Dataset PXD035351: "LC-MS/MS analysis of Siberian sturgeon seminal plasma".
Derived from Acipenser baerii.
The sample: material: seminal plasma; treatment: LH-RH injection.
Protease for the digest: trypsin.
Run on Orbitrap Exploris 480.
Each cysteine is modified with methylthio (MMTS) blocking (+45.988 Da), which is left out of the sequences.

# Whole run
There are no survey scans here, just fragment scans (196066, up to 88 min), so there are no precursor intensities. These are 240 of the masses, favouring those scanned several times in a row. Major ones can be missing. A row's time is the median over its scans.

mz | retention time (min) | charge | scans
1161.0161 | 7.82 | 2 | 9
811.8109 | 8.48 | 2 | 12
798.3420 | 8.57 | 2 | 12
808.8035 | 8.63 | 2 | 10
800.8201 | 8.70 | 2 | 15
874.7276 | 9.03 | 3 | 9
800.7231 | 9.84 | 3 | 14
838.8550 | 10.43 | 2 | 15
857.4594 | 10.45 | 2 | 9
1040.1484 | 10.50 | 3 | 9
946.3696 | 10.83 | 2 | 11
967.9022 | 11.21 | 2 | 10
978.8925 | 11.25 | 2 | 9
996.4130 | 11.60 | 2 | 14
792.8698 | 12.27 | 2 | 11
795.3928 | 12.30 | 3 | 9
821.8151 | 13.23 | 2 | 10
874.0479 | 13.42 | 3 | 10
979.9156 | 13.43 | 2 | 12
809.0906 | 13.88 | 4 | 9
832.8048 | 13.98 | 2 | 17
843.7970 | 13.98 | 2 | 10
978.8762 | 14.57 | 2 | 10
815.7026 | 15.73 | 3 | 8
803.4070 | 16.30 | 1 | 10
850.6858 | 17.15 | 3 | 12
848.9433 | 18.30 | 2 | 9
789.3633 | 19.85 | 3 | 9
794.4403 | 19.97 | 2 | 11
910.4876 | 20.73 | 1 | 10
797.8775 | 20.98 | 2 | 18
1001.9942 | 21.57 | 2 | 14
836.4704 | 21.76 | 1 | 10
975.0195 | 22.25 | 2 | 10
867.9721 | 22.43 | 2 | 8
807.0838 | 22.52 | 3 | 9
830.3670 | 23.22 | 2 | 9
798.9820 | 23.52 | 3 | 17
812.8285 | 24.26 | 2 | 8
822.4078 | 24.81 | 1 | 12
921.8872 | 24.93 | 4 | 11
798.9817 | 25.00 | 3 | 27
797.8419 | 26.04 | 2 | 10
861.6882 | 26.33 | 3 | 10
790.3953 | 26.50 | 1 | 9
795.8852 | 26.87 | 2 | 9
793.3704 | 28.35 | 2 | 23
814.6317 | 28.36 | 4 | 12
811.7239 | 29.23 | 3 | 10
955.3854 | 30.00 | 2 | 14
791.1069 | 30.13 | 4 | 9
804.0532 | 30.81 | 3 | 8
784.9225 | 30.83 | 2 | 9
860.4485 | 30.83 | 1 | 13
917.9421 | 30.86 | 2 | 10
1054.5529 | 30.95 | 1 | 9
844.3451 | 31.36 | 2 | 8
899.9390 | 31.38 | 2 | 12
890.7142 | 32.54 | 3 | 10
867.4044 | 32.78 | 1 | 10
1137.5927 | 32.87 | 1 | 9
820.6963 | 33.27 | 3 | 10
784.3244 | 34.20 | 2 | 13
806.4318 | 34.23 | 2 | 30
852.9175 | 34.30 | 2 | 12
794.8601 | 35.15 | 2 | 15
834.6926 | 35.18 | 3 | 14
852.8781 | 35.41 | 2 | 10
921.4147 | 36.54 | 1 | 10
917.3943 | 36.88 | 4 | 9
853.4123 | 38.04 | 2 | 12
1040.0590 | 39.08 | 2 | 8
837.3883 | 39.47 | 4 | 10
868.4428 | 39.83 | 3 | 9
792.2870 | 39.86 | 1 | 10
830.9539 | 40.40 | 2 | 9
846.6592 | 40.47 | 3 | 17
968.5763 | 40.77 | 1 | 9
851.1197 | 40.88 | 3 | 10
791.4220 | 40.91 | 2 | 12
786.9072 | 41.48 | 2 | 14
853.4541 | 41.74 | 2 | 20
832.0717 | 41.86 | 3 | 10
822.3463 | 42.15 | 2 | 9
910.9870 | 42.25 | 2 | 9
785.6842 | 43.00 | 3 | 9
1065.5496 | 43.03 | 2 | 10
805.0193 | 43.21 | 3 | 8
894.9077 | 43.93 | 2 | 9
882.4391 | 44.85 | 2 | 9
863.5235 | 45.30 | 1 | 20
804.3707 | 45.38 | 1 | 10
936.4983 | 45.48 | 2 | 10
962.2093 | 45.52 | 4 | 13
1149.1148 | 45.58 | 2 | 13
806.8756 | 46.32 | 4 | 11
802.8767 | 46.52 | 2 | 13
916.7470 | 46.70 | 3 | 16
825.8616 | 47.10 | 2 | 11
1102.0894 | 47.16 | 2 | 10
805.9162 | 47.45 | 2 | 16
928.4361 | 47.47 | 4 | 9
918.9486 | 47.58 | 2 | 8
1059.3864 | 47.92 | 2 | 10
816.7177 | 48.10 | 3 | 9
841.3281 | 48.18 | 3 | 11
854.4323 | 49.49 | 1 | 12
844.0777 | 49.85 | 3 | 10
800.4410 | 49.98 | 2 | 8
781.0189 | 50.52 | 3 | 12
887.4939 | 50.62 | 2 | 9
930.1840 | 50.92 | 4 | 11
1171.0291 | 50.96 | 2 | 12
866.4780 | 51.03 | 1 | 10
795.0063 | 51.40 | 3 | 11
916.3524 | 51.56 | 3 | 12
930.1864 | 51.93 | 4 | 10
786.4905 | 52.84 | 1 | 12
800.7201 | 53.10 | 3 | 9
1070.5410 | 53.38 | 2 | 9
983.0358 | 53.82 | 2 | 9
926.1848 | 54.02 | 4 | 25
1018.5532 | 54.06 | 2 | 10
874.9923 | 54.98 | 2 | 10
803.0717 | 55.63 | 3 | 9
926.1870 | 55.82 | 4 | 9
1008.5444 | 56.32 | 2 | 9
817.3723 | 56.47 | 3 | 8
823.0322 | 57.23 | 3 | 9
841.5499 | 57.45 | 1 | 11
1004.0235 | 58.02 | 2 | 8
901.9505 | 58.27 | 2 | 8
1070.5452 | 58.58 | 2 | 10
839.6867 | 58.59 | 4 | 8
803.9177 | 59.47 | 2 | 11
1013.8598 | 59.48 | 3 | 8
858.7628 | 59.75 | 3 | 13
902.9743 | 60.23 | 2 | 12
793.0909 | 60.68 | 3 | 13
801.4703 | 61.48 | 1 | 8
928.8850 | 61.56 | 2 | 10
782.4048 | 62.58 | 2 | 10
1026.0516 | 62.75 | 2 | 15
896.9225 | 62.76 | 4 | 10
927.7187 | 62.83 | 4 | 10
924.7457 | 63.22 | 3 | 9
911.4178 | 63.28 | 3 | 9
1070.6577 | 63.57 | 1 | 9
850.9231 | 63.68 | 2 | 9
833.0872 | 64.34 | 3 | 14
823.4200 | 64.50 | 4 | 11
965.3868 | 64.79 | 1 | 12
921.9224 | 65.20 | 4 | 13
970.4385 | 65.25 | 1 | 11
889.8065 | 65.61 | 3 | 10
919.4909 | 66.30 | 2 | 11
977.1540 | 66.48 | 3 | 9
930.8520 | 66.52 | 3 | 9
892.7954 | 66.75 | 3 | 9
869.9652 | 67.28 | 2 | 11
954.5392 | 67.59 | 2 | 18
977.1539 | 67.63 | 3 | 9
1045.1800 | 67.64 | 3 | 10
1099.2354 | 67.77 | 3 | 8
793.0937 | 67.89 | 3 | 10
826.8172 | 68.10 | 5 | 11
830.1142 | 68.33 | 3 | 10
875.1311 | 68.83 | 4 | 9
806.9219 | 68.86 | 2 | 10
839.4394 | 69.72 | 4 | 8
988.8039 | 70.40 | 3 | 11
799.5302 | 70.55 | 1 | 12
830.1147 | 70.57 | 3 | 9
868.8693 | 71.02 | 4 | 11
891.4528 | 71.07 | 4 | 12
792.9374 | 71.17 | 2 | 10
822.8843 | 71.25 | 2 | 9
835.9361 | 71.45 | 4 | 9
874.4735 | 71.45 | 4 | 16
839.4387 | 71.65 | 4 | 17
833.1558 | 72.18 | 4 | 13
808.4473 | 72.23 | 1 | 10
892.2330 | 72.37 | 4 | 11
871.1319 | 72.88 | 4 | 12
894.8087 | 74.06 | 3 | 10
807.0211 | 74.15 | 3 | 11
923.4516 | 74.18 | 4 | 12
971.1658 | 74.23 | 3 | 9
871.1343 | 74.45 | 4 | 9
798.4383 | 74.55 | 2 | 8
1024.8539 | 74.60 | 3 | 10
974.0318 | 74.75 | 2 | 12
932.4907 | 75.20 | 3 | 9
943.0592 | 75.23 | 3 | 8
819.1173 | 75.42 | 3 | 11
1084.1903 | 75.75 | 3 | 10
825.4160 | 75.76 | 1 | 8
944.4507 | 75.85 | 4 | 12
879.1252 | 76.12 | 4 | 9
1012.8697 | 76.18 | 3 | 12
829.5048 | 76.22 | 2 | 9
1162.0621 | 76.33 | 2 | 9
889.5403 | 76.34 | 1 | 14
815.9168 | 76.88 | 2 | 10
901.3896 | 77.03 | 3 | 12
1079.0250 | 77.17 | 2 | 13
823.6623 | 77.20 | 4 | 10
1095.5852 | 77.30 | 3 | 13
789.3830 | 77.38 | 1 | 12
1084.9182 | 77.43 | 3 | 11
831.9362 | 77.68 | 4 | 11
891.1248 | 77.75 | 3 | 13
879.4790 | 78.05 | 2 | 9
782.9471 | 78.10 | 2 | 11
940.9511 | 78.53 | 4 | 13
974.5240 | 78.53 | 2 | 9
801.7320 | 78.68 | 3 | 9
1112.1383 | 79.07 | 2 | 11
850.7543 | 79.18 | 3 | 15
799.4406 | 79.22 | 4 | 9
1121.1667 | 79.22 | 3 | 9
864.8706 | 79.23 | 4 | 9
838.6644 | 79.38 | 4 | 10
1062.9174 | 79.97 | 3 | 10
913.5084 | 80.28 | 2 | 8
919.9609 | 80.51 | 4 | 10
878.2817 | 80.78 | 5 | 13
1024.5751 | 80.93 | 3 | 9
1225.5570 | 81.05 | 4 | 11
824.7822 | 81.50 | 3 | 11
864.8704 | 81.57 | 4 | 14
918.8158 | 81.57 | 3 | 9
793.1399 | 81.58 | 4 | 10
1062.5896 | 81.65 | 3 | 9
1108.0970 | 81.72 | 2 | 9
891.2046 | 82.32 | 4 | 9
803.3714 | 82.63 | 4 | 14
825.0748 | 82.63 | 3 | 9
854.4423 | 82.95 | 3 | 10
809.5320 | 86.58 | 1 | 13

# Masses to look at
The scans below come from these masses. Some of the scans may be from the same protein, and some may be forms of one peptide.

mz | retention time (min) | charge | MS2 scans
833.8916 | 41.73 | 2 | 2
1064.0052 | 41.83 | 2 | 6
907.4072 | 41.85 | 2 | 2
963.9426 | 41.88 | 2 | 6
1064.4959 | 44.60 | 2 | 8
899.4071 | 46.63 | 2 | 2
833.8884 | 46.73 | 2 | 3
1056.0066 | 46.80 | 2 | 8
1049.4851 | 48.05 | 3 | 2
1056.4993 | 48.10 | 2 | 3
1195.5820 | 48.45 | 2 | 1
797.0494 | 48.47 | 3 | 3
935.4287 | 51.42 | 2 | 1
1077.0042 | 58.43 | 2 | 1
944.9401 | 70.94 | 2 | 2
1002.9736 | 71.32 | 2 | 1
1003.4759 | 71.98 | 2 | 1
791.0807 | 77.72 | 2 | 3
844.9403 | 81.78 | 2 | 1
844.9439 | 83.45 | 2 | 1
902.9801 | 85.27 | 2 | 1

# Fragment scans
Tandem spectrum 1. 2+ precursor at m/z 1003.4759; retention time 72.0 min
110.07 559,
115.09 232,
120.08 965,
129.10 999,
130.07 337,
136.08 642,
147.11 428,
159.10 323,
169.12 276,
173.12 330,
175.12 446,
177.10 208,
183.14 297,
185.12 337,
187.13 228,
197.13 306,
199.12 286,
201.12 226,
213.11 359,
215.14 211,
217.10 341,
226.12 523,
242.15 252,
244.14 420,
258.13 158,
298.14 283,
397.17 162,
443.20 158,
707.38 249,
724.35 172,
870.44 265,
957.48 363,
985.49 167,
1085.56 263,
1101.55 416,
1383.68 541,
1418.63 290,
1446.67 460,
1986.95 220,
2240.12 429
Ranked matches: {"DSLELPM[Oxidation]TPEELLEESR with an M+2 precursor": "about even, 50%"}
From: Pseudouridine-5'-phosphatase (PUDP, A0AAD8LMZ8, Acipenser oxyrinchus), if the peptide is right
Assigned peaks:
| m/z | ion |
|---|---|
| 175.12 | y(1) |
| 244.14 | y(2)-H2O |
| 298.14 | b(3)-H2O |
| 1101.55 | y(9) |
| 1446.67 | y(12) |

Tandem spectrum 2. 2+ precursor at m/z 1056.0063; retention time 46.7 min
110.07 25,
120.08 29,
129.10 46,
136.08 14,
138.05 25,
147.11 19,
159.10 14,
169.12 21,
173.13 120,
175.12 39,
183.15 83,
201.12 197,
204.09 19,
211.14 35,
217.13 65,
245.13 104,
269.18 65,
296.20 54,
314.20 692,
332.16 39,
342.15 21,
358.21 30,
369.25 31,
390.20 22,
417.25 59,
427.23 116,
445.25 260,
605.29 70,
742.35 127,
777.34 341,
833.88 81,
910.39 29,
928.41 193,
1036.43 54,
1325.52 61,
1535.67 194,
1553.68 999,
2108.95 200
Ranked matches: {"SIIMLPIGGADDGEHSQNEK": "highly likely, 90%"}
From: Beta-Ala-His dipeptidase (EOD39_5333, A0A444UEL7, Acipenser ruthenus)
Assigned peaks:
| m/z | ion |
|---|---|
| 110.07 | Imm-H |
| 147.11 | y(1) |
| 173.13 | a(2) |
| 183.15 | LP-CO internal |
| 201.12 | b(2) |
| 211.14 | LP internal |
| 296.20 | b(3)-H2O |
| 314.20 | b(3) |
| 358.21 | IIM internal |
| 390.20 | y(3) |
| 417.25 | a(4) |
| 427.23 | b(4)-H2O |
| 445.25 | b(4) |
| 605.29 | y(5) |
| 742.35 | y(6) |
| 777.34 | y(15)++ |
| 833.88 | y(16)++ |
| 910.39 | y(8)-H2O |
| 928.41 | y(8) |
| 1325.52 | y(13)-H2O |
| 1535.67 | y(15)-H2O |
| 1553.68 | y(15) |

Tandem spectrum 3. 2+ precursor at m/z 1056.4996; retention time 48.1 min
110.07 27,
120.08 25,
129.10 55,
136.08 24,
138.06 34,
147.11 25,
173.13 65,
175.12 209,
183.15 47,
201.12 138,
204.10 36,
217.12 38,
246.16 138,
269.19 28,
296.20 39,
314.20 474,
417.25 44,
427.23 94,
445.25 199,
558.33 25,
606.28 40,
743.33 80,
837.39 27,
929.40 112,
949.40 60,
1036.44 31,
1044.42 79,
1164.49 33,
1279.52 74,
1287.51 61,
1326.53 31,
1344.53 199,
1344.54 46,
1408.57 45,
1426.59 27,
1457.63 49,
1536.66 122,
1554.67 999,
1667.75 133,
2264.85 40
Relative to scan 2, the neutral mass is about 0.99 Da heavier. The peaks in common include that scan's b(2), b(3), b(4) and y(1). Moved by the same mass: scan 2's y(5) to 606.28, y(6) to 743.33, y(8) to 929.40, y(15) to 1554.67.
Ranked matches: {"SIIMLPIGGADDGEHSQ[Deamidated]NEK": "more likely than not, 65%", "SIIMLPIGGADDGEHSQN[Deamidated]EK": "less likely, 30%"}
The peaks do not settle the modification site.
From: Beta-Ala-His dipeptidase (EOD39_5333, A0A444UEL7, Acipenser ruthenus)
Assigned peaks (top candidate):
| m/z | ion |
|---|---|
| 110.07 | Imm-H |
| 147.11 | y(1) |
| 173.13 | a(2) |
| 201.12 | b(2) |
| 296.20 | b(3)-H2O |
| 314.20 | b(3) |
| 417.25 | a(4) |
| 427.23 | b(4)-H2O |
| 445.25 | b(4) |
| 558.33 | b(5) |
| 606.28 | y(5) |
| 743.33 | y(6) |
| 929.40 | y(8) |
| 1044.42 | y(9) |
| 1287.51 | y(12) |
| 1326.53 | y(13)-H2O |
| 1344.53 | y(13) |
| 1457.63 | y(14) |
| 1536.66 | y(15)-H2O |
| 1554.67 | y(15) |
| 1667.75 | y(16) |

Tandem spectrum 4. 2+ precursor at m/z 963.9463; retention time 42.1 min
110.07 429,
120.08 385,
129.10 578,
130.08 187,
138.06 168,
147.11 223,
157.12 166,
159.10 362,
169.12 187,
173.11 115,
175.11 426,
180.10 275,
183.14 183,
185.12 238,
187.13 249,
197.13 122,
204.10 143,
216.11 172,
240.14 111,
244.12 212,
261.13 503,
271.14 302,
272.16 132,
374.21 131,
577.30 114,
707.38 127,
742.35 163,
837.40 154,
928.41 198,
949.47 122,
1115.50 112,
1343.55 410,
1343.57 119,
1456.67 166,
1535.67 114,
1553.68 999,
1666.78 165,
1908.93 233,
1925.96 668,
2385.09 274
Compared with scan 2, the neutral mass is about 184.12 Da lighter. Recurring here: that scan's y(1), y(6), y(8) and y(15). Shifted by that mass: that scan's b(4) to 261.13 (b(2) here).
Ranked matches: {"IM[Oxidation]LPIGGADDGEHSQNEK": "highly likely, 90%"}
From: Beta-Ala-His dipeptidase (EOD39_5333, A0A444UEL7, Acipenser ruthenus)
Assigned peaks:
| m/z | ion |
|---|---|
| 110.07 | Imm-H |
| 147.11 | y(1) |
| 261.13 | b(2) |
| 374.21 | b(3) |
| 742.35 | y(6) |
| 928.41 | y(8) |
| 1343.55 | y(13) |
| 1535.67 | y(15)-H2O |
| 1553.68 | y(15) |
| 1666.78 | y(16) |

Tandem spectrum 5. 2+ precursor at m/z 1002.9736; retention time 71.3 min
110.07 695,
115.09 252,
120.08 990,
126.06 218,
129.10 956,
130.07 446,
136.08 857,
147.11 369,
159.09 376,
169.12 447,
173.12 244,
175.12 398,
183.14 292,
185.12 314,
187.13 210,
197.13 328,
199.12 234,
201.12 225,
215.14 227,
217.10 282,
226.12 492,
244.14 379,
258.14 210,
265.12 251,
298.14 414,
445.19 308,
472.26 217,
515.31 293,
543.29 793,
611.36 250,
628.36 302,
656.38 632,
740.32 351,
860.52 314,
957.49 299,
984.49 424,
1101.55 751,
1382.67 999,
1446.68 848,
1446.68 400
Ranked matches: {"DSLELPM[Oxidation]TPEELLEESR with an M+1 precursor": "more likely than not, 70%"}
From: Pseudouridine-5'-phosphatase (PUDP, A0AAD8LMZ8, Acipenser oxyrinchus), if the peptide is right
Assigned peaks:
| m/z | ion |
|---|---|
| 175.12 | y(1) |
| 244.14 | y(2)-H2O |
| 298.14 | b(3)-H2O |
| 445.19 | b(4) |
| 1101.55 | y(9) |
| 1382.67 | y(12)-CH4SO |
| 1446.68 | y(12) |

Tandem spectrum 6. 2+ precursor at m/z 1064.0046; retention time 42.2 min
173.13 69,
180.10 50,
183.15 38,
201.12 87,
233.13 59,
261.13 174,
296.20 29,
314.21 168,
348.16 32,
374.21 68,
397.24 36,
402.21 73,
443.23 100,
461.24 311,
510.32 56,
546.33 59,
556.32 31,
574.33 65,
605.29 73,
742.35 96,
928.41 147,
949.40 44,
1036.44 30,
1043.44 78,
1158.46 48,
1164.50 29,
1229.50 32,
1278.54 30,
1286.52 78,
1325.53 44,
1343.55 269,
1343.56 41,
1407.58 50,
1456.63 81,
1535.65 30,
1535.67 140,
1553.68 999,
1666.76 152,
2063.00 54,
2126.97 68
Compared with scan 2, the neutral mass is about 16.00 Da heavier. Recurring here: that scan's b(2), b(3), y(5), y(6), y(8) and y(15). Shifted by that mass: that scan's b(4) to 461.24.
Ranked matches: {"SIIM[Oxidation]LPIGGADDGEHSQNEK": "almost certain, 99%"}
From: Beta-Ala-His dipeptidase (EOD39_5333, A0A444UEL7, Acipenser ruthenus)
Assigned peaks:
| m/z | ion |
|---|---|
| 173.13 | a(2) |
| 201.12 | b(2) |
| 233.13 | IM[Oxidation]-CO internal |
| 261.13 | IM[Oxidation] internal |
| 296.20 | b(3)-H2O |
| 314.21 | b(3) |
| 374.21 | IIM[Oxidation] internal |
| 397.24 | b(4)-CH4SO |
| 461.24 | b(4) |
| 546.33 | a(5) |
| 556.32 | b(5)-H2O |
| 574.33 | b(5) |
| 605.29 | y(5) |
| 742.35 | y(6) |
| 928.41 | y(8) |
| 1043.44 | y(9) |
| 1158.46 | y(10) |
| 1229.50 | y(11) |
| 1286.52 | y(12) |
| 1325.53 | y(13)-H2O |
| 1343.55 | y(13) |
| 1456.63 | y(14) |
| 1535.67 | y(15)-H2O |
| 1553.68 | y(15) |
| 1666.76 | y(16) |

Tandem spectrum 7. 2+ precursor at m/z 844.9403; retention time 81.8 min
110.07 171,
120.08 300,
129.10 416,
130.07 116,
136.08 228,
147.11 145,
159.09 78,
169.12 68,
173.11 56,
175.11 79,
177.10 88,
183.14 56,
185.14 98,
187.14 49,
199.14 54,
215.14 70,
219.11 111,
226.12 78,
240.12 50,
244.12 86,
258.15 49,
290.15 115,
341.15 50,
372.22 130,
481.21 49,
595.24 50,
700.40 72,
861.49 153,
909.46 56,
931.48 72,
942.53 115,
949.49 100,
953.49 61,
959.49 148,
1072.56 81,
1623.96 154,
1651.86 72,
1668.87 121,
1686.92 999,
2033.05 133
Ranked matches: {"FAAFFYELSQLPQK": "highly likely, 85%"}
From: Beta-Ala-His dipeptidase (EOD39_5333, A0A444UEL7, Acipenser ruthenus)
Assigned peaks:
| m/z | ion |
|---|---|
| 120.08 | Imm-F |
| 136.08 | Imm-Y |
| 147.11 | y(1) |
| 219.11 | b(2) |
| 258.15 | y(2)-NH3 |
| 290.15 | b(3) |
| 372.22 | y(3) |
| 700.40 | y(6) |
| 942.53 | y(8) |

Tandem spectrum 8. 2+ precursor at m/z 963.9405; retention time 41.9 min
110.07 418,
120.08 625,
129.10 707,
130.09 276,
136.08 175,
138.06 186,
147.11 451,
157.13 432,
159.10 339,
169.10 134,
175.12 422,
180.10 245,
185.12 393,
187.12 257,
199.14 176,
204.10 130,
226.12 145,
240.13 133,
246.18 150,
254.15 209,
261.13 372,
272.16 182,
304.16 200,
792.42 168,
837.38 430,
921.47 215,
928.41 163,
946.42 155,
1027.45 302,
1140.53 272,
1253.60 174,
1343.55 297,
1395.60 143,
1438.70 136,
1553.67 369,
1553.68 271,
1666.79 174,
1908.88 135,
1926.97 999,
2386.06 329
The same precursor as scan 4 and at about the same time. The peaks in common include scan 4's b(2), y(1), y(8), y(13), y(15) and y(16).
Ranked matches: {"IM[Oxidation]LPIGGADDGEHSQNEK": "more likely than not, 75%"}
From: Beta-Ala-His dipeptidase (EOD39_5333, A0A444UEL7, Acipenser ruthenus), if the peptide is right
Assigned peaks:
| m/z | ion |
|---|---|
| 110.07 | Imm-H |
| 130.09 | y(1)-NH3 |
| 147.11 | y(1) |
| 261.13 | b(2) |
| 928.41 | y(8) |
| 1343.55 | y(13) |
| 1553.68 | y(15) |
| 1666.79 | y(16) |

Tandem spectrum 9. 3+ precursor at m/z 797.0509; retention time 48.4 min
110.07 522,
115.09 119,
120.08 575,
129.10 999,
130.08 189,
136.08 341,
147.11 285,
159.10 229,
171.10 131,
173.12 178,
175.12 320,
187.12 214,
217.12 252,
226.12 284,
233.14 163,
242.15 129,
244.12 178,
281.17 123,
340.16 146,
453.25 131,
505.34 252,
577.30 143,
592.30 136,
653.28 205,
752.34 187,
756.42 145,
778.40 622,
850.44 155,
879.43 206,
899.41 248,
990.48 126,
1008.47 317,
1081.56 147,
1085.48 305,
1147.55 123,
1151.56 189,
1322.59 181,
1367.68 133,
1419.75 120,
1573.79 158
Ranked matches: {"LQEHIGATPTQQGEFVIDCTR": "highly likely, 90%"}
From: Nothepsin (CTSE, A0AAD8DFN9, Acipenser oxyrinchus)
Assigned peaks:
| m/z | ion |
|---|---|
| 110.07 | Imm-H |
| 120.08 | Imm-F |
| 242.15 | b(2) |
| 653.28 | y(5) |
| 752.34 | y(6) |
| 850.44 | b(8) |
| 899.41 | y(7) |
| 1085.48 | y(9) |

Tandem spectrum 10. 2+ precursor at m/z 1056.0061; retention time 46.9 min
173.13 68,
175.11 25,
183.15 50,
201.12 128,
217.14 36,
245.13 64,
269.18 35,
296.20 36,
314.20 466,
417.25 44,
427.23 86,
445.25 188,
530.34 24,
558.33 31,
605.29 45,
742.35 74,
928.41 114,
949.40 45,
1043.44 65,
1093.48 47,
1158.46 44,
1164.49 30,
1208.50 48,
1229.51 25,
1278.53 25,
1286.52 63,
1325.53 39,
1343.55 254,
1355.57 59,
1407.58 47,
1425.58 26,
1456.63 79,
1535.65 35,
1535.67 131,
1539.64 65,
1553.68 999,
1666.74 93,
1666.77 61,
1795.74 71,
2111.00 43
Same precursor as scan 2 and at about the same time. The peaks in common include that scan's b(2), b(3), b(4), y(5), y(6), y(8) and y(15).
Ranked matches: {"SIIMLPIGGADDGEHSQNEK": "almost certain, 99%"}
From: Beta-Ala-His dipeptidase (EOD39_5333, A0A444UEL7, Acipenser ruthenus)
Assigned peaks:
| m/z | ion |
|---|---|
| 173.13 | a(2) |
| 201.12 | b(2) |
| 217.14 | IM-CO internal |
| 245.13 | IM internal |
| 296.20 | b(3)-H2O |
| 314.20 | b(3) |
| 417.25 | a(4) |
| 445.25 | b(4) |
| 530.34 | a(5) |
| 558.33 | b(5) |
| 605.29 | y(5) |
| 742.35 | y(6) |
| 928.41 | y(8) |
| 1043.44 | y(9) |
| 1158.46 | y(10) |
| 1229.51 | y(11) |
| 1286.52 | y(12) |
| 1325.53 | y(13)-H2O |
| 1343.55 | y(13) |
| 1456.63 | y(14) |
| 1535.67 | y(15)-H2O |
| 1553.68 | y(15) |
| 1666.77 | y(16) |
| 2111.00 | p |

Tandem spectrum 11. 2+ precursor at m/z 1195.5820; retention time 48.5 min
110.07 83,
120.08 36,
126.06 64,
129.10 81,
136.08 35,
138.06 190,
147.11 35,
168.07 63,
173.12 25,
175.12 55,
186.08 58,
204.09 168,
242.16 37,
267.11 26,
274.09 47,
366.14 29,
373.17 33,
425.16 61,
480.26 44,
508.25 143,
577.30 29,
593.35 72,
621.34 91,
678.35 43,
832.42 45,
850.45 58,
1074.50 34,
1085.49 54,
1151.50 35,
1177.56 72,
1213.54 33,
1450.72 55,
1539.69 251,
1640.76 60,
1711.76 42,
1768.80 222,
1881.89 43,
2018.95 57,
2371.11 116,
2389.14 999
Ranked matches: {"LQEHIGATPTQQGEFVIDCTR with an M+1 precursor": "highly likely, 90%"}
From: Nothepsin (CTSE, A0AAD8DFN9, Acipenser oxyrinchus)
Assigned peaks:
| m/z | ion |
|---|---|
| 110.07 | Imm-H |
| 120.08 | Imm-F |
| 175.12 | y(1) |
| 425.16 | y(3) |
| 480.26 | a(4) |
| 508.25 | b(4) |
| 621.34 | b(5) |
| 678.35 | b(6) |
| 832.42 | b(8)-H2O |
| 850.45 | b(8) |
| 1074.50 | y(19)++ |
| 1085.49 | y(9) |
| 1213.54 | y(10) |
| 1539.69 | y(13) |
| 1640.76 | y(14) |
| 1768.80 | y(16) |
| 1881.89 | y(17) |
| 2018.95 | y(18) |
| 2389.14 | p |

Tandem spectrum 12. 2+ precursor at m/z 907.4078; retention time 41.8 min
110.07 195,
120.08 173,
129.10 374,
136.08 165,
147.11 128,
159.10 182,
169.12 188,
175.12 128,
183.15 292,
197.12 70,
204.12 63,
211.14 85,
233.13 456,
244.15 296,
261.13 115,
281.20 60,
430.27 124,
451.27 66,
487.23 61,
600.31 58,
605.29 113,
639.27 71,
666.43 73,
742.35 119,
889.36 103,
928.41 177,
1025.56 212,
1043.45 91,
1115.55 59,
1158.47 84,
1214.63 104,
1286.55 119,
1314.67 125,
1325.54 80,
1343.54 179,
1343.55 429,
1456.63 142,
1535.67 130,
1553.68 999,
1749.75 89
Against scan 4, the neutral mass is about 113.08 Da lighter. The peaks in common include scan 4's y(1), y(6), y(8), y(13) and y(15).
Ranked matches: {"M[Oxidation]LPIGGADDGEHSQNEK": "almost certain, 99%"}
From: Beta-Ala-His dipeptidase (EOD39_5333, A0A444UEL7, Acipenser ruthenus)
Assigned peaks:
| m/z | ion |
|---|---|
| 110.07 | Imm-H |
| 129.10 | y(1)-H2O |
| 147.11 | y(1) |
| 233.13 | a(2) |
| 261.13 | b(2) |
| 605.29 | y(5) |
| 742.35 | y(6) |
| 928.41 | y(8) |
| 1043.45 | y(9) |
| 1158.47 | y(10) |
| 1325.54 | y(13)-H2O |
| 1343.55 | y(13) |
| 1456.63 | y(14) |
| 1535.67 | y(15)-H2O |
| 1553.68 | y(15) |

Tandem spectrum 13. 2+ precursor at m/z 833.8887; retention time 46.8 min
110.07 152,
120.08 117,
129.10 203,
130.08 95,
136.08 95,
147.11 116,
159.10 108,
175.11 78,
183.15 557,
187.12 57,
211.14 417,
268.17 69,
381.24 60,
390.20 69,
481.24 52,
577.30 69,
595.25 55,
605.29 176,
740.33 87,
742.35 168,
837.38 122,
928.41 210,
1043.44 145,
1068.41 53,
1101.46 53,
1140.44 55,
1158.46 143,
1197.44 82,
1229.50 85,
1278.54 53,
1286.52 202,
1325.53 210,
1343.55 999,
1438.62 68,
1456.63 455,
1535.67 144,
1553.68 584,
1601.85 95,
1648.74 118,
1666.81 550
Relative to scan 10, this peptide measures about 444.23 Da lighter. Shared peaks include scan 10's y(8), y(9), y(10), y(11), y(12), y(13), y(14) and y(15).
Ranked matches: {"LPIGGADDGEHSQNEK": "almost certain, 99%"}
From: Beta-Ala-His dipeptidase (EOD39_5333, A0A444UEL7, Acipenser ruthenus)
Assigned peaks:
| m/z | ion |
|---|---|
| 110.07 | Imm-H |
| 147.11 | y(1) |
| 183.15 | a(2) |
| 211.14 | b(2) |
| 268.17 | PIG internal |
| 390.20 | y(3) |
| 605.29 | y(5) |
| 742.35 | y(6) |
| 928.41 | y(8) |
| 1043.44 | y(9) |
| 1158.46 | y(10) |
| 1229.50 | y(11) |
| 1286.52 | y(12) |
| 1325.53 | y(13)-H2O |
| 1343.55 | y(13) |
| 1438.62 | y(14)-H2O |
| 1456.63 | y(14) |
| 1535.67 | y(15)-H2O |
| 1553.68 | y(15) |

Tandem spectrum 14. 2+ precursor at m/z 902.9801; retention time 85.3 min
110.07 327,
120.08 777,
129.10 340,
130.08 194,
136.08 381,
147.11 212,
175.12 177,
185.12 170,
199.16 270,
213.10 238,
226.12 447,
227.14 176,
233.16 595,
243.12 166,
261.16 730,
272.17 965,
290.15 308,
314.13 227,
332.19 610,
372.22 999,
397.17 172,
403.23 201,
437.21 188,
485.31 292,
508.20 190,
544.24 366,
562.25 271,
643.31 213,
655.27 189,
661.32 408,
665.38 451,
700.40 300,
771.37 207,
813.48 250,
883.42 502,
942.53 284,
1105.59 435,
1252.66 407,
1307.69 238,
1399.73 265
Ranked matches: {"LFAAFFYELSQLPQK with an M+3 precursor": "almost certain, 99%"}
From: Beta-Ala-His dipeptidase (EOD39_5333, A0A444UEL7, Acipenser ruthenus)
Assigned peaks:
| m/z | ion |
|---|---|
| 120.08 | Imm-F |
| 136.08 | Imm-Y |
| 147.11 | y(1) |
| 233.16 | a(2) |
| 261.16 | b(2) |
| 290.15 | FAA internal |
| 332.19 | b(3) |
| 372.22 | y(3) |
| 403.23 | b(4) |
| 437.21 | FAAF internal |
| 485.31 | y(4) |
| 700.40 | y(6) |
| 813.48 | y(7) |
| 942.53 | y(8) |
| 1105.59 | y(9) |
| 1252.66 | y(10) |
| 1399.73 | y(11) |

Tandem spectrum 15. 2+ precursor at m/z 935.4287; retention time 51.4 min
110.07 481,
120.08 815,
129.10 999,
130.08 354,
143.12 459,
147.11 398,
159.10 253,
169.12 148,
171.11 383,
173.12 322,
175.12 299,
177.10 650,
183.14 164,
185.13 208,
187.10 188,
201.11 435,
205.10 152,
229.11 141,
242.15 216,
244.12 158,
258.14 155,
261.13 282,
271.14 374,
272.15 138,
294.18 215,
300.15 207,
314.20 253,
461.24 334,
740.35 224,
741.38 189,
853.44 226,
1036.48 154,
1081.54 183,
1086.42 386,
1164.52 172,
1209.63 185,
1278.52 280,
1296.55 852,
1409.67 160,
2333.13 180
Relative to scan 6, the neutral mass is about 257.15 Da lighter. Shared peaks include that scan's b(3) and b(4). Shifted by that mass: scan 6's y(13) to 1086.42 (y(11) here), y(15) to 1296.55 (y(13) here).
Ranked matches: {"SIIM[Oxidation]LPIGGADDGEHSQN": "about even, 60%"}
From: Beta-Ala-His dipeptidase (EOD39_5333, A0A444UEL7, Acipenser ruthenus), if the peptide is right
Assigned peaks:
| m/z | ion |
|---|---|
| 110.07 | Imm-H |
| 314.20 | b(3) |
| 461.24 | b(4) |
| 1086.42 | y(11) |
| 1278.52 | y(13)-H2O |
| 1296.55 | y(13) |

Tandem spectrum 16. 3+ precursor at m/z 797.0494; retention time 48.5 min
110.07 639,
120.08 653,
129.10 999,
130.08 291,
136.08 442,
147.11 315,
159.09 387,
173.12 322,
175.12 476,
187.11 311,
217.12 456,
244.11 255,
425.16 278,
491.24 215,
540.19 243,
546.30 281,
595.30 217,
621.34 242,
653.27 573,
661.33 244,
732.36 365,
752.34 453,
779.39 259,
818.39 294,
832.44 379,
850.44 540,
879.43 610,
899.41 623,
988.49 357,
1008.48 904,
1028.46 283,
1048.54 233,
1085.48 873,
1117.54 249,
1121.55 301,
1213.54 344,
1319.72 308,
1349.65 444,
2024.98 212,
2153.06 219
Same precursor as scan 9 and at about the same time. Shared peaks include that scan's b(8), y(5), y(6), y(7) and y(9).
Ranked matches: {"LQEHIGATPTQQGEFVIDCTR": "almost certain, 99%"}
From: Nothepsin (CTSE, A0AAD8DFN9, Acipenser oxyrinchus)
Assigned peaks:
| m/z | ion |
|---|---|
| 110.07 | Imm-H |
| 120.08 | Imm-F |
| 130.08 | y(2)-NH3++ |
| 175.12 | y(1) |
| 425.16 | y(3) |
| 540.19 | y(4) |
| 621.34 | b(5) |
| 653.27 | y(5) |
| 661.33 | b(6)-NH3 |
| 732.36 | b(7)-NH3 |
| 752.34 | y(6) |
| 832.44 | b(8)-H2O |
| 850.44 | b(8) |
| 899.41 | y(7) |
| 1028.46 | y(8) |
| 1048.54 | b(10) |
| 1085.48 | y(9) |
| 1213.54 | y(10) |
Probable second peptide in the scan: MLGGNIEFADVGSQR, charge 2, m/z 797.39; its peaks: y(5) 546.30, y(8) 879.43, y(9) 1008.48, y(10) 1121.55, y(13) 1349.65

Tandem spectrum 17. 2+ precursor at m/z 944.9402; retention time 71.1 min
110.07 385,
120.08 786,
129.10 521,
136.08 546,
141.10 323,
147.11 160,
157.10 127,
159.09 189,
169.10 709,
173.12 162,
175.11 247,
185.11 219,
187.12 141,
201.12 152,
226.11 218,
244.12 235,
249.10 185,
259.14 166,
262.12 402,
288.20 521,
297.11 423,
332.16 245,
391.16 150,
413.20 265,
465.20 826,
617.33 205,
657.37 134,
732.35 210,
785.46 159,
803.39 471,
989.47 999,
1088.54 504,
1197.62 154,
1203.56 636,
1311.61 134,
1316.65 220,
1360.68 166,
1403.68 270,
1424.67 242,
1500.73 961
Ranked matches: {"TM[Oxidation]EDFKPELFGLPAYD": "about even, 60%"}
From: Pseudouridine-5'-phosphatase (PUDP, A0AAD8LMZ8, Acipenser oxyrinchus), if the peptide is right
Assigned peaks:
| m/z | ion |
|---|---|
| 120.08 | Imm-F |
| 136.08 | Imm-Y |
| 297.11 | y(2) |
| 332.16 | PAY internal |
| 465.20 | y(4) |
| 1311.61 | b(11) |
| 1360.68 | b(12)-CH4SO |
| 1424.67 | b(12) |

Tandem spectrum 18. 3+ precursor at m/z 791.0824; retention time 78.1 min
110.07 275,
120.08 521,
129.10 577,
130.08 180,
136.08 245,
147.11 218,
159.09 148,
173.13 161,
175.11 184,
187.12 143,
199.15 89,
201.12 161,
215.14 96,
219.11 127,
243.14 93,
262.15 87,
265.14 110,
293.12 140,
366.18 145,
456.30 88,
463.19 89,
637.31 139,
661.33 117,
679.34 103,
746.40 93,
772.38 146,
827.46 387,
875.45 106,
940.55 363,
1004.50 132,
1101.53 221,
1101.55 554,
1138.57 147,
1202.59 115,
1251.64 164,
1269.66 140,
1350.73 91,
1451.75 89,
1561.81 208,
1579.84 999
Ranked matches: {"IIRDSLELPMTPEELLEESR with an M+1 precursor": "highly likely, 90%"}
From: Pseudouridine-5'-phosphatase (PUDP, A0AAD8LMZ8, Acipenser oxyrinchus)
Assigned peaks:
| m/z | ion |
|---|---|
| 262.15 | y(2) |
| 746.40 | y(6) |
| 772.38 | y(13)++ |
| 827.46 | b(7) |
| 875.45 | y(7) |
| 940.55 | b(8) |
| 1004.50 | y(8) |
| 1101.55 | y(9) |
| 1202.59 | y(10) |

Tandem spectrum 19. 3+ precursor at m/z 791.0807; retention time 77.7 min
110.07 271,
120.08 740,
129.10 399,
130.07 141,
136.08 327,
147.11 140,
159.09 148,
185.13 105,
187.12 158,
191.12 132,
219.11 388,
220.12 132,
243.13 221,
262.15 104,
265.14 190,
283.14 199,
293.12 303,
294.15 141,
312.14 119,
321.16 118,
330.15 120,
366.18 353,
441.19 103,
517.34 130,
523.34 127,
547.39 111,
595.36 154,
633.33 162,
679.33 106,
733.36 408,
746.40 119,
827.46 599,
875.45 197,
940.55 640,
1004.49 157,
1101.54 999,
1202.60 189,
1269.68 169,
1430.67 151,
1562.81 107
Ranked matches: {"IIRDSLELPMTPEELLEESR with an M+1 precursor": "highly likely, 90%"}
From: Pseudouridine-5'-phosphatase (PUDP, A0AAD8LMZ8, Acipenser oxyrinchus)
Assigned peaks:
| m/z | ion |
|---|---|
| 262.15 | y(2) |
| 330.15 | PMT internal |
| 633.33 | y(5) |
| 746.40 | y(6) |
| 827.46 | b(7) |
| 875.45 | y(7) |
| 940.55 | b(8) |
| 1004.49 | y(8) |
| 1101.54 | y(9) |
| 1202.60 | y(10) |
| 1269.68 | b(11) |
| 1430.67 | y(12) |

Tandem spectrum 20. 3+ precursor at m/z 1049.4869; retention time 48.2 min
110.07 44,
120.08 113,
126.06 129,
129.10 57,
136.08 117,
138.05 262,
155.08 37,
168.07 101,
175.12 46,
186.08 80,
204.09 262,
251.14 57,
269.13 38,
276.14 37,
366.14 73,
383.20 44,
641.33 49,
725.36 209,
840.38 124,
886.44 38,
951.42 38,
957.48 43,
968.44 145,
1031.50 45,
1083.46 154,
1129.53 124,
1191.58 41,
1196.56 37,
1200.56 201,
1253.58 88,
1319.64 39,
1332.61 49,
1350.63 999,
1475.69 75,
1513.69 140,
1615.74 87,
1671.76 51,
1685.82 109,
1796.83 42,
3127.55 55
Ranked matches: {"LHVGAYSGTAGDAFQGTYPGIDQN[Deamidated]GSAFSTR": "almost certain, 99%"}
From: Angiopoietin-related protein 5-like isoform X1 (ANGPTL5, A0AAD8DHW6, Acipenser oxyrinchus)
Assigned peaks:
| m/z | ion |
|---|---|
| 110.07 | Imm-H |
| 120.08 | Imm-F |
| 136.08 | Imm-Y |
| 155.08 | PG internal |
| 175.12 | y(1) |
| 383.20 | PGID internal |
| 725.36 | y(7) |
| 840.38 | y(8) |
| 886.44 | b(9) |
| 951.42 | y(9)-NH3 |
| 957.48 | b(10) |
| 968.44 | y(9) |
| 1083.46 | y(10) |
| 1129.53 | b(12) |
| 1196.56 | y(11) |
| 1200.56 | b(13) |
| 1253.58 | y(12) |
| 1332.61 | y(13)-H2O |
| 1350.63 | y(13) |
| 1475.69 | b(15) |
| 1513.69 | y(14) |
| 1615.74 | b(17)-H2O |
| 1671.76 | y(16) |
| 1796.83 | b(18) |

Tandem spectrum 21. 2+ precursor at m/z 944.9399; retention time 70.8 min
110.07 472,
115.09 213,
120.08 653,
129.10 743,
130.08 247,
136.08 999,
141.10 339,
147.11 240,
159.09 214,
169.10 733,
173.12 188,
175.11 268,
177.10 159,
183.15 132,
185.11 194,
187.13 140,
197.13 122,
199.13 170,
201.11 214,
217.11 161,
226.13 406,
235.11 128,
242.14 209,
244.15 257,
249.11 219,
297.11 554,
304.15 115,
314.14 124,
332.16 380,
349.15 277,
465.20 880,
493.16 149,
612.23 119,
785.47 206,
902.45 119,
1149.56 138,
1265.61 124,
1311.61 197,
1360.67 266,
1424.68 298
Ranked matches: {"TM[Oxidation]EDFKPELFGLPAYD": "highly likely, 90%"}
From: Pseudouridine-5'-phosphatase (PUDP, A0AAD8LMZ8, Acipenser oxyrinchus)
Assigned peaks:
| m/z | ion |
|---|---|
| 120.08 | Imm-F |
| 136.08 | Imm-Y |
| 297.11 | y(2) |
| 332.16 | PAY internal |
| 465.20 | y(4) |
| 493.16 | b(4) |
| 1424.68 | b(12) |

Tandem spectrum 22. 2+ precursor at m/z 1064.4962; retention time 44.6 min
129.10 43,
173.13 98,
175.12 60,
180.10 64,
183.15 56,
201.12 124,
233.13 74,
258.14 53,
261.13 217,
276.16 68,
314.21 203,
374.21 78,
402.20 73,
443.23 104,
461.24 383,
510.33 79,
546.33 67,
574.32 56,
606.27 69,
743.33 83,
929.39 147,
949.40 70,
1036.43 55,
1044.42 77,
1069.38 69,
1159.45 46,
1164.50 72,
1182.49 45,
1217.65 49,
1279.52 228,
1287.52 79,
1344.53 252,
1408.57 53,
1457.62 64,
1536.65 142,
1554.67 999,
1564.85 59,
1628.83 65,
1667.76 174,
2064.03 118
Compared with scan 6, this peptide measures about 0.98 Da heavier. Shared peaks include scan 6's b(2), b(3), b(4) and b(5). Shifted by that mass: scan 6's y(5) to 606.27, y(6) to 743.33, y(8) to 929.39, y(9) to 1044.42, y(10) to 1159.45.
Ranked matches: {"SIIM[Oxidation]LPIGGADDGEHSQN[Deamidated]EK": "more likely than not, 70%", "SIIM[Oxidation]LPIGGADDGEHSQ[Deamidated]NEK": "less likely, 30%"}
The peaks do not settle the modification site.
From: Beta-Ala-His dipeptidase (EOD39_5333, A0A444UEL7, Acipenser ruthenus)
Assigned peaks (top candidate):
| m/z | ion |
|---|---|
| 129.10 | y(1)-H2O |
| 173.13 | a(2) |
| 201.12 | b(2) |
| 233.13 | IM[Oxidation]-CO internal |
| 261.13 | IM[Oxidation] internal |
| 276.16 | y(2) |
| 314.21 | b(3) |
| 374.21 | IIM[Oxidation] internal |
| 443.23 | b(4)-H2O |
| 461.24 | b(4) |
| 510.33 | b(5)-CH4SO |
| 546.33 | a(5) |
| 574.32 | b(5) |
| 606.27 | y(5) |
| 743.33 | y(6) |
| 929.39 | y(8) |
| 1044.42 | y(9) |
| 1159.45 | y(10) |
| 1287.52 | y(12) |
| 1344.53 | y(13) |
| 1457.62 | y(14) |
| 1536.65 | y(15)-H2O |
| 1554.67 | y(15) |
| 1667.76 | y(16) |

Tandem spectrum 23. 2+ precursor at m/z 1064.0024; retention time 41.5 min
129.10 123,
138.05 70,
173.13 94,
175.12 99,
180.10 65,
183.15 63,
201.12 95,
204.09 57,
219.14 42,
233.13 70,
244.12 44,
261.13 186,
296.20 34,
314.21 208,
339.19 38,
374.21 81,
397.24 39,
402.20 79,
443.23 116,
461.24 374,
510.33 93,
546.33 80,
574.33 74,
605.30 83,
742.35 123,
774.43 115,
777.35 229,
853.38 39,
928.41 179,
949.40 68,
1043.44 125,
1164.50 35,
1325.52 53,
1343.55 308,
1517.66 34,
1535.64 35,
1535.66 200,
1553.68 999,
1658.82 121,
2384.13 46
Same precursor as scan 6. Shared peaks include that scan's b(4), b(5), y(5), y(6), y(8), y(9), y(13) and y(15).
Ranked matches: {"SIIM[Oxidation]LPIGGADDGEHSQNEK": "highly likely, 90%"}
From: Beta-Ala-His dipeptidase (EOD39_5333, A0A444UEL7, Acipenser ruthenus)
Assigned peaks:
| m/z | ion |
|---|---|
| 129.10 | y(1)-H2O |
| 173.13 | a(2) |
| 201.12 | b(2) |
| 233.13 | IM[Oxidation]-CO internal |
| 261.13 | IM[Oxidation] internal |
| 296.20 | b(3)-H2O |
| 314.21 | b(3) |
| 374.21 | IIM[Oxidation] internal |
| 397.24 | b(4)-CH4SO |
| 443.23 | b(4)-H2O |
| 461.24 | b(4) |
| 510.33 | b(5)-CH4SO |
| 546.33 | a(5) |
| 574.33 | b(5) |
| 605.30 | y(5) |
| 742.35 | y(6) |
| 777.35 | y(15)++ |
| 853.38 | y(7)-H2O |
| 928.41 | y(8) |
| 1043.44 | y(9) |
| 1343.55 | y(13) |
| 1535.66 | y(15)-H2O |
| 1553.68 | y(15) |

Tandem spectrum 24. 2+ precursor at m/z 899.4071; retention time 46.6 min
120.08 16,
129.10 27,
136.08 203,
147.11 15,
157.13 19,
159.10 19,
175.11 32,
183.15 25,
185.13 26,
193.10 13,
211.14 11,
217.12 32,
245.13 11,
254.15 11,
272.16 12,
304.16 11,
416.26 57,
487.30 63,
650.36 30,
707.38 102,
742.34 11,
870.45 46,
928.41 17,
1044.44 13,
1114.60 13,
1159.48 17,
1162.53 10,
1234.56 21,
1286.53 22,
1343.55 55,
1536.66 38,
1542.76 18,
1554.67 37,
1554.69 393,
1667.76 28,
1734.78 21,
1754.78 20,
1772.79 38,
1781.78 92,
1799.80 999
Compared with scan 12, this peptide measures about 16.00 Da lighter. Shared peaks include that scan's y(1), y(6), y(8) and y(13). Shifted by that mass: that scan's b(2) to 245.13.
Ranked matches: {"MLPIGGADDGEHSQNEK": "highly likely, 90%"}
From: Beta-Ala-His dipeptidase (EOD39_5333, A0A444UEL7, Acipenser ruthenus)
Assigned peaks:
| m/z | ion |
|---|---|
| 147.11 | y(1) |
| 245.13 | b(2) |
| 742.34 | y(6) |
| 928.41 | y(8) |
| 1286.53 | y(12) |
| 1343.55 | y(13) |
| 1536.66 | y(15)-NH3 |

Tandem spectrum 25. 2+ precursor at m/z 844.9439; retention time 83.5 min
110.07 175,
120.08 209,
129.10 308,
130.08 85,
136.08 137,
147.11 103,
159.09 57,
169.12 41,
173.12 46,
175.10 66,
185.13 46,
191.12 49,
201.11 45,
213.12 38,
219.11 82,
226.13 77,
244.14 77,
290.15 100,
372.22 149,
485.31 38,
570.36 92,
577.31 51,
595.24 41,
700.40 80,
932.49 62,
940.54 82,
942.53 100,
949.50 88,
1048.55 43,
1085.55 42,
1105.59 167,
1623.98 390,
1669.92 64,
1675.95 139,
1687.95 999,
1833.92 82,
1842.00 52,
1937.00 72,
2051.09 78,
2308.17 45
Same precursor as scan 7, but 2 min later. The peaks in common include scan 7's b(2), b(3), y(1), y(3), y(6) and y(8).
Ranked matches: {"FAAFFYELSQLPQK": "almost certain, 99%"}
From: Beta-Ala-His dipeptidase (EOD39_5333, A0A444UEL7, Acipenser ruthenus)
Assigned peaks:
| m/z | ion |
|---|---|
| 120.08 | Imm-F |
| 136.08 | Imm-Y |
| 147.11 | y(1) |
| 191.12 | a(2) |
| 219.11 | b(2) |
| 290.15 | b(3) |
| 372.22 | y(3) |
| 485.31 | y(4) |
| 700.40 | y(6) |
| 942.53 | y(8) |
| 1105.59 | y(9) |

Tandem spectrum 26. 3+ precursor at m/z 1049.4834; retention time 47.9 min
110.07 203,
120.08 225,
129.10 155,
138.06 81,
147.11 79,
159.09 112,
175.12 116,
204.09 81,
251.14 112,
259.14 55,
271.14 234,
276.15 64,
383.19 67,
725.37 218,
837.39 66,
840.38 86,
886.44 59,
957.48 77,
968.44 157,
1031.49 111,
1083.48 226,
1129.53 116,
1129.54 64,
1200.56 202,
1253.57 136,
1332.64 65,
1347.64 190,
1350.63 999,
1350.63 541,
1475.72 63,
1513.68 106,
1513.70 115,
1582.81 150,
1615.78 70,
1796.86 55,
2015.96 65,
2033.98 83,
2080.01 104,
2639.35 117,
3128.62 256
The same precursor as scan 20 and at about the same time. Shared peaks include that scan's y(1), y(7), y(8), y(9), y(10), y(12), y(13) and y(14).
Ranked matches: {"LHVGAYSGTAGDAFQGTYPGIDQN[Deamidated]GSAFSTR": "highly likely, 90%"}
From: Angiopoietin-related protein 5-like isoform X1 (ANGPTL5, A0AAD8DHW6, Acipenser oxyrinchus)
Assigned peaks:
| m/z | ion |
|---|---|
| 110.07 | Imm-H |
| 120.08 | Imm-F |
| 175.12 | y(1) |
| 259.14 | y(2)-NH3 |
| 383.19 | PGID internal |
| 725.37 | y(7) |
| 840.38 | y(8) |
| 886.44 | b(9) |
| 957.48 | b(10) |
| 968.44 | y(9) |
| 1083.48 | y(10) |
| 1129.53 | b(12) |
| 1200.56 | b(13) |
| 1253.57 | y(12) |
| 1332.64 | y(13)-H2O |
| 1347.64 | b(14) |
| 1350.63 | y(13) |
| 1475.72 | b(15) |
| 1513.70 | y(14) |

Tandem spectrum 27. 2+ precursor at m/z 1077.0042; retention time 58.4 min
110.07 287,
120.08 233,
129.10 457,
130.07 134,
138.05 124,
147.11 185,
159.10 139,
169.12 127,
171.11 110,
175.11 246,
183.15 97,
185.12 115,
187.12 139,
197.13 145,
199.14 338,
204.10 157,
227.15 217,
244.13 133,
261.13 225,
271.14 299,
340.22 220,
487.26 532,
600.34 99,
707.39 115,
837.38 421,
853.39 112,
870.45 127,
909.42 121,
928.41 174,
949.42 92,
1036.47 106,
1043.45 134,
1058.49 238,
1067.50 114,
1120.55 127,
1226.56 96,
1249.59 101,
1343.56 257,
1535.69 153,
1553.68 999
Ranked matches: {"[Delta:H(2)C(2)]-SIIM[Oxidation]LPIGGADDGEHSQNEK": "about even, 40%"}
From: Beta-Ala-His dipeptidase (EOD39_5333, A0A444UEL7, Acipenser ruthenus), if the peptide is right
Assigned peaks:
| m/z | ion |
|---|---|
| 110.07 | Imm-H |
| 147.11 | y(1) |
| 199.14 | a(2) |
| 340.22 | b(3) |
| 487.26 | b(4) |
| 600.34 | b(5) |
| 853.39 | y(7)-H2O |
| 928.41 | y(8) |
| 1043.45 | y(9) |
| 1343.56 | y(13) |
| 1535.69 | y(15)-H2O |
| 1553.68 | y(15) |

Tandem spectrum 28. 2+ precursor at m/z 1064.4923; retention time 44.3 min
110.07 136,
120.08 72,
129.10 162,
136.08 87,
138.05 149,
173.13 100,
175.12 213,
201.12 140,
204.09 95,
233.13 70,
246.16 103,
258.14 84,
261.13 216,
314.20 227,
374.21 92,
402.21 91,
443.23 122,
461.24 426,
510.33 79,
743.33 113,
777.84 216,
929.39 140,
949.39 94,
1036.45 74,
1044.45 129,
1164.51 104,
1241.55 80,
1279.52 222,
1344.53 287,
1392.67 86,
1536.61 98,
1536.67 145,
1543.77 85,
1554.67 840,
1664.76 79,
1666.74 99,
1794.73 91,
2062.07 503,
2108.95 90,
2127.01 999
Ranked matches: {"SIIM[Oxidation]LPIGGADDGEHSQ[Deamidated]NEK": "about even, 40%", "SIIM[Oxidation]LPIGGADDGEHSQN[Deamidated]EK": "less likely, 10%"}
The peaks do not settle the modification site.
From: Beta-Ala-His dipeptidase (EOD39_5333, A0A444UEL7, Acipenser ruthenus), if the peptide is right
Assigned peaks (top candidate):
| m/z | ion |
|---|---|
| 110.07 | Imm-H |
| 173.13 | a(2) |
| 201.12 | b(2) |
| 374.21 | IIM[Oxidation] internal |
| 461.24 | b(4) |
| 510.33 | b(5)-CH4SO |
| 743.33 | y(6) |
| 777.84 | y(15)++ |
| 929.39 | y(8) |
| 1344.53 | y(13) |
| 1536.67 | y(15)-H2O |
| 1554.67 | y(15) |

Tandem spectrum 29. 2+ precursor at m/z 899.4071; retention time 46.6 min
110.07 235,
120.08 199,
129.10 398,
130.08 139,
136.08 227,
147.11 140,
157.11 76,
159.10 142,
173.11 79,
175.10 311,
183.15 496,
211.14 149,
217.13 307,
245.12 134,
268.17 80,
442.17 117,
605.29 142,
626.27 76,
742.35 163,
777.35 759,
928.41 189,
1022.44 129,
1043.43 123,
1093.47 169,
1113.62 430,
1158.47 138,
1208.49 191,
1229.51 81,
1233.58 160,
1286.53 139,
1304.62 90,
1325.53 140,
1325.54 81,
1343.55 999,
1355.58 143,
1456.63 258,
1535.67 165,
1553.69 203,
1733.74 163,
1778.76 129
The same precursor as scan 24 and at about the same time. Shared peaks include that scan's y(1), y(6), y(8), y(12) and y(13).
Ranked matches: {"MLPIGGADDGEHSQNEK": "almost certain, 99%"}
From: Beta-Ala-His dipeptidase (EOD39_5333, A0A444UEL7, Acipenser ruthenus)
Assigned peaks:
| m/z | ion |
|---|---|
| 110.07 | Imm-H |
| 147.11 | y(1) |
| 268.17 | PIG internal |
| 605.29 | y(5) |
| 742.35 | y(6) |
| 777.35 | y(15)++ |
| 928.41 | y(8) |
| 1043.43 | y(9) |
| 1158.47 | y(10) |
| 1229.51 | y(11) |
| 1286.53 | y(12) |
| 1325.53 | y(13)-H2O |
| 1343.55 | y(13) |
| 1456.63 | y(14) |
| 1535.67 | y(15)-H2O |
| 1553.69 | y(15) |

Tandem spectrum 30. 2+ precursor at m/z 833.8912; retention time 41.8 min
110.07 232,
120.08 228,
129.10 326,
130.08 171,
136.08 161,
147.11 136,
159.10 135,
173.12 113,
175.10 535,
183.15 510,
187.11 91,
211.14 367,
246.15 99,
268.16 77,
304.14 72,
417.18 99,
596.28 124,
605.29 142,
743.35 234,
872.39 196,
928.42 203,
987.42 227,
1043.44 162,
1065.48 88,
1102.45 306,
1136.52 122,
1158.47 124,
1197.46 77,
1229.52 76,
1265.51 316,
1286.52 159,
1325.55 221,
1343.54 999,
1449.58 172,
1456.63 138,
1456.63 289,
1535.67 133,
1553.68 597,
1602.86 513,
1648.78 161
The same precursor as scan 13, but 5 min earlier. The peaks in common include scan 13's y(5), y(8), y(9), y(10), y(12), y(13), y(14) and y(15).
Ranked matches: {"LPIGGADDGEHSQNEK": "almost certain, 99%"}
From: Beta-Ala-His dipeptidase (EOD39_5333, A0A444UEL7, Acipenser ruthenus)
Assigned peaks:
| m/z | ion |
|---|---|
| 110.07 | Imm-H |
| 147.11 | y(1) |
| 183.15 | a(2) |
| 211.14 | b(2) |
| 605.29 | y(5) |
| 928.42 | y(8) |
| 1043.44 | y(9) |
| 1158.47 | y(10) |
| 1286.52 | y(12) |
| 1325.55 | y(13)-H2O |
| 1343.54 | y(13) |
| 1456.63 | y(14) |
| 1535.67 | y(15)-H2O |
| 1553.68 | y(15) |

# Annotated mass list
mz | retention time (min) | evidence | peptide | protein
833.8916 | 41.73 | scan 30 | LPIGGADDGEHSQNEK | Beta-Ala-His dipeptidase (A0A444UEL7)
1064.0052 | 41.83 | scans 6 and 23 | SIIM[Oxidation]LPIGGADDGEHSQNEK | Beta-Ala-His dipeptidase (A0A444UEL7)
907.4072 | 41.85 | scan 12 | M[Oxidation]LPIGGADDGEHSQNEK | Beta-Ala-His dipeptidase (A0A444UEL7)
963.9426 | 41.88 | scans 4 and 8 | IM[Oxidation]LPIGGADDGEHSQNEK | Beta-Ala-His dipeptidase (A0A444UEL7)
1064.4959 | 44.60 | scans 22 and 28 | SIIM[Oxidation]LPIGGADDGEHSQN[Deamidated]EK (site uncertain) | Beta-Ala-His dipeptidase (A0A444UEL7)
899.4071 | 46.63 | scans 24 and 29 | MLPIGGADDGEHSQNEK | Beta-Ala-His dipeptidase (A0A444UEL7)
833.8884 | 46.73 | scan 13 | LPIGGADDGEHSQNEK | Beta-Ala-His dipeptidase (A0A444UEL7)
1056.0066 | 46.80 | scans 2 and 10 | SIIMLPIGGADDGEHSQNEK | Beta-Ala-His dipeptidase (A0A444UEL7)
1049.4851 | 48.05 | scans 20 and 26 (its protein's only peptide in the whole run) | LHVGAYSGTAGDAFQGTYPGIDQN[Deamidated]GSAFSTR | ANGPTL5 (rests on one peptide)
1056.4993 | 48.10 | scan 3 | SIIMLPIGGADDGEHSQ[Deamidated]NEK (site uncertain) | Beta-Ala-His dipeptidase (A0A444UEL7)
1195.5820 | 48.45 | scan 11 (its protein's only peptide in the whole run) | LQEHIGATPTQQGEFVIDCTR with an M+1 precursor | CTSE (rests on one peptide)
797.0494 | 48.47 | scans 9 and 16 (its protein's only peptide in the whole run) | LQEHIGATPTQQGEFVIDCTR | CTSE (rests on one peptide)
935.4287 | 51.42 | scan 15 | SIIM[Oxidation]LPIGGADDGEHSQN (uncertain) | Beta-Ala-His dipeptidase (A0A444UEL7), if the peptide is right
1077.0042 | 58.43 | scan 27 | [Delta:H(2)C(2)]-SIIM[Oxidation]LPIGGADDGEHSQNEK (only a guess) | Beta-Ala-His dipeptidase (A0A444UEL7), if the peptide is right
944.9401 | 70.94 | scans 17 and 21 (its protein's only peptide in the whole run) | TM[Oxidation]EDFKPELFGLPAYD | PUDP (rests on one peptide)
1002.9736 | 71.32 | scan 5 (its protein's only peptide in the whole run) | DSLELPM[Oxidation]TPEELLEESR with an M+1 precursor (uncertain) | PUDP, if the peptide is right (rests on one peptide)
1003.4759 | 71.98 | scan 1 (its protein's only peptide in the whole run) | DSLELPM[Oxidation]TPEELLEESR with an M+2 precursor (only a guess) | PUDP, if the peptide is right (rests on one peptide)
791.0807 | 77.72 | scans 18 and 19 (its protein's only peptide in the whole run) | IIRDSLELPMTPEELLEESR with an M+1 precursor | PUDP (rests on one peptide)
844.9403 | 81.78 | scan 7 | FAAFFYELSQLPQK | Beta-Ala-His dipeptidase (A0A444UEL7)
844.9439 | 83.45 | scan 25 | FAAFFYELSQLPQK | Beta-Ala-His dipeptidase (A0A444UEL7)
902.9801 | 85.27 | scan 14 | LFAAFFYELSQLPQK with an M+3 precursor | Beta-Ala-His dipeptidase (A0A444UEL7)

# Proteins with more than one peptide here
- Scans 2, 3, 4, 6, 7, 10, 12, 13, 14, 22, 23, 24, 25, 29 and 30: 6 peptides of Beta-Ala-His dipeptidase (EOD39_5333, A0A444UEL7, Acipenser ruthenus). These scans cover residues 433-452 and 464-478 of its 478 residues. Scans 8, 15, 27 and 28 may belong here too.
- Scans 18, 19 and 21: 2 peptides of Pseudouridine-5'-phosphatase (PUDP, A0AAD8LMZ8, Acipenser oxyrinchus). These scans cover residues 63-82 and 216-231 of its 231 residues. Scans 1, 5 and 17 may belong here too.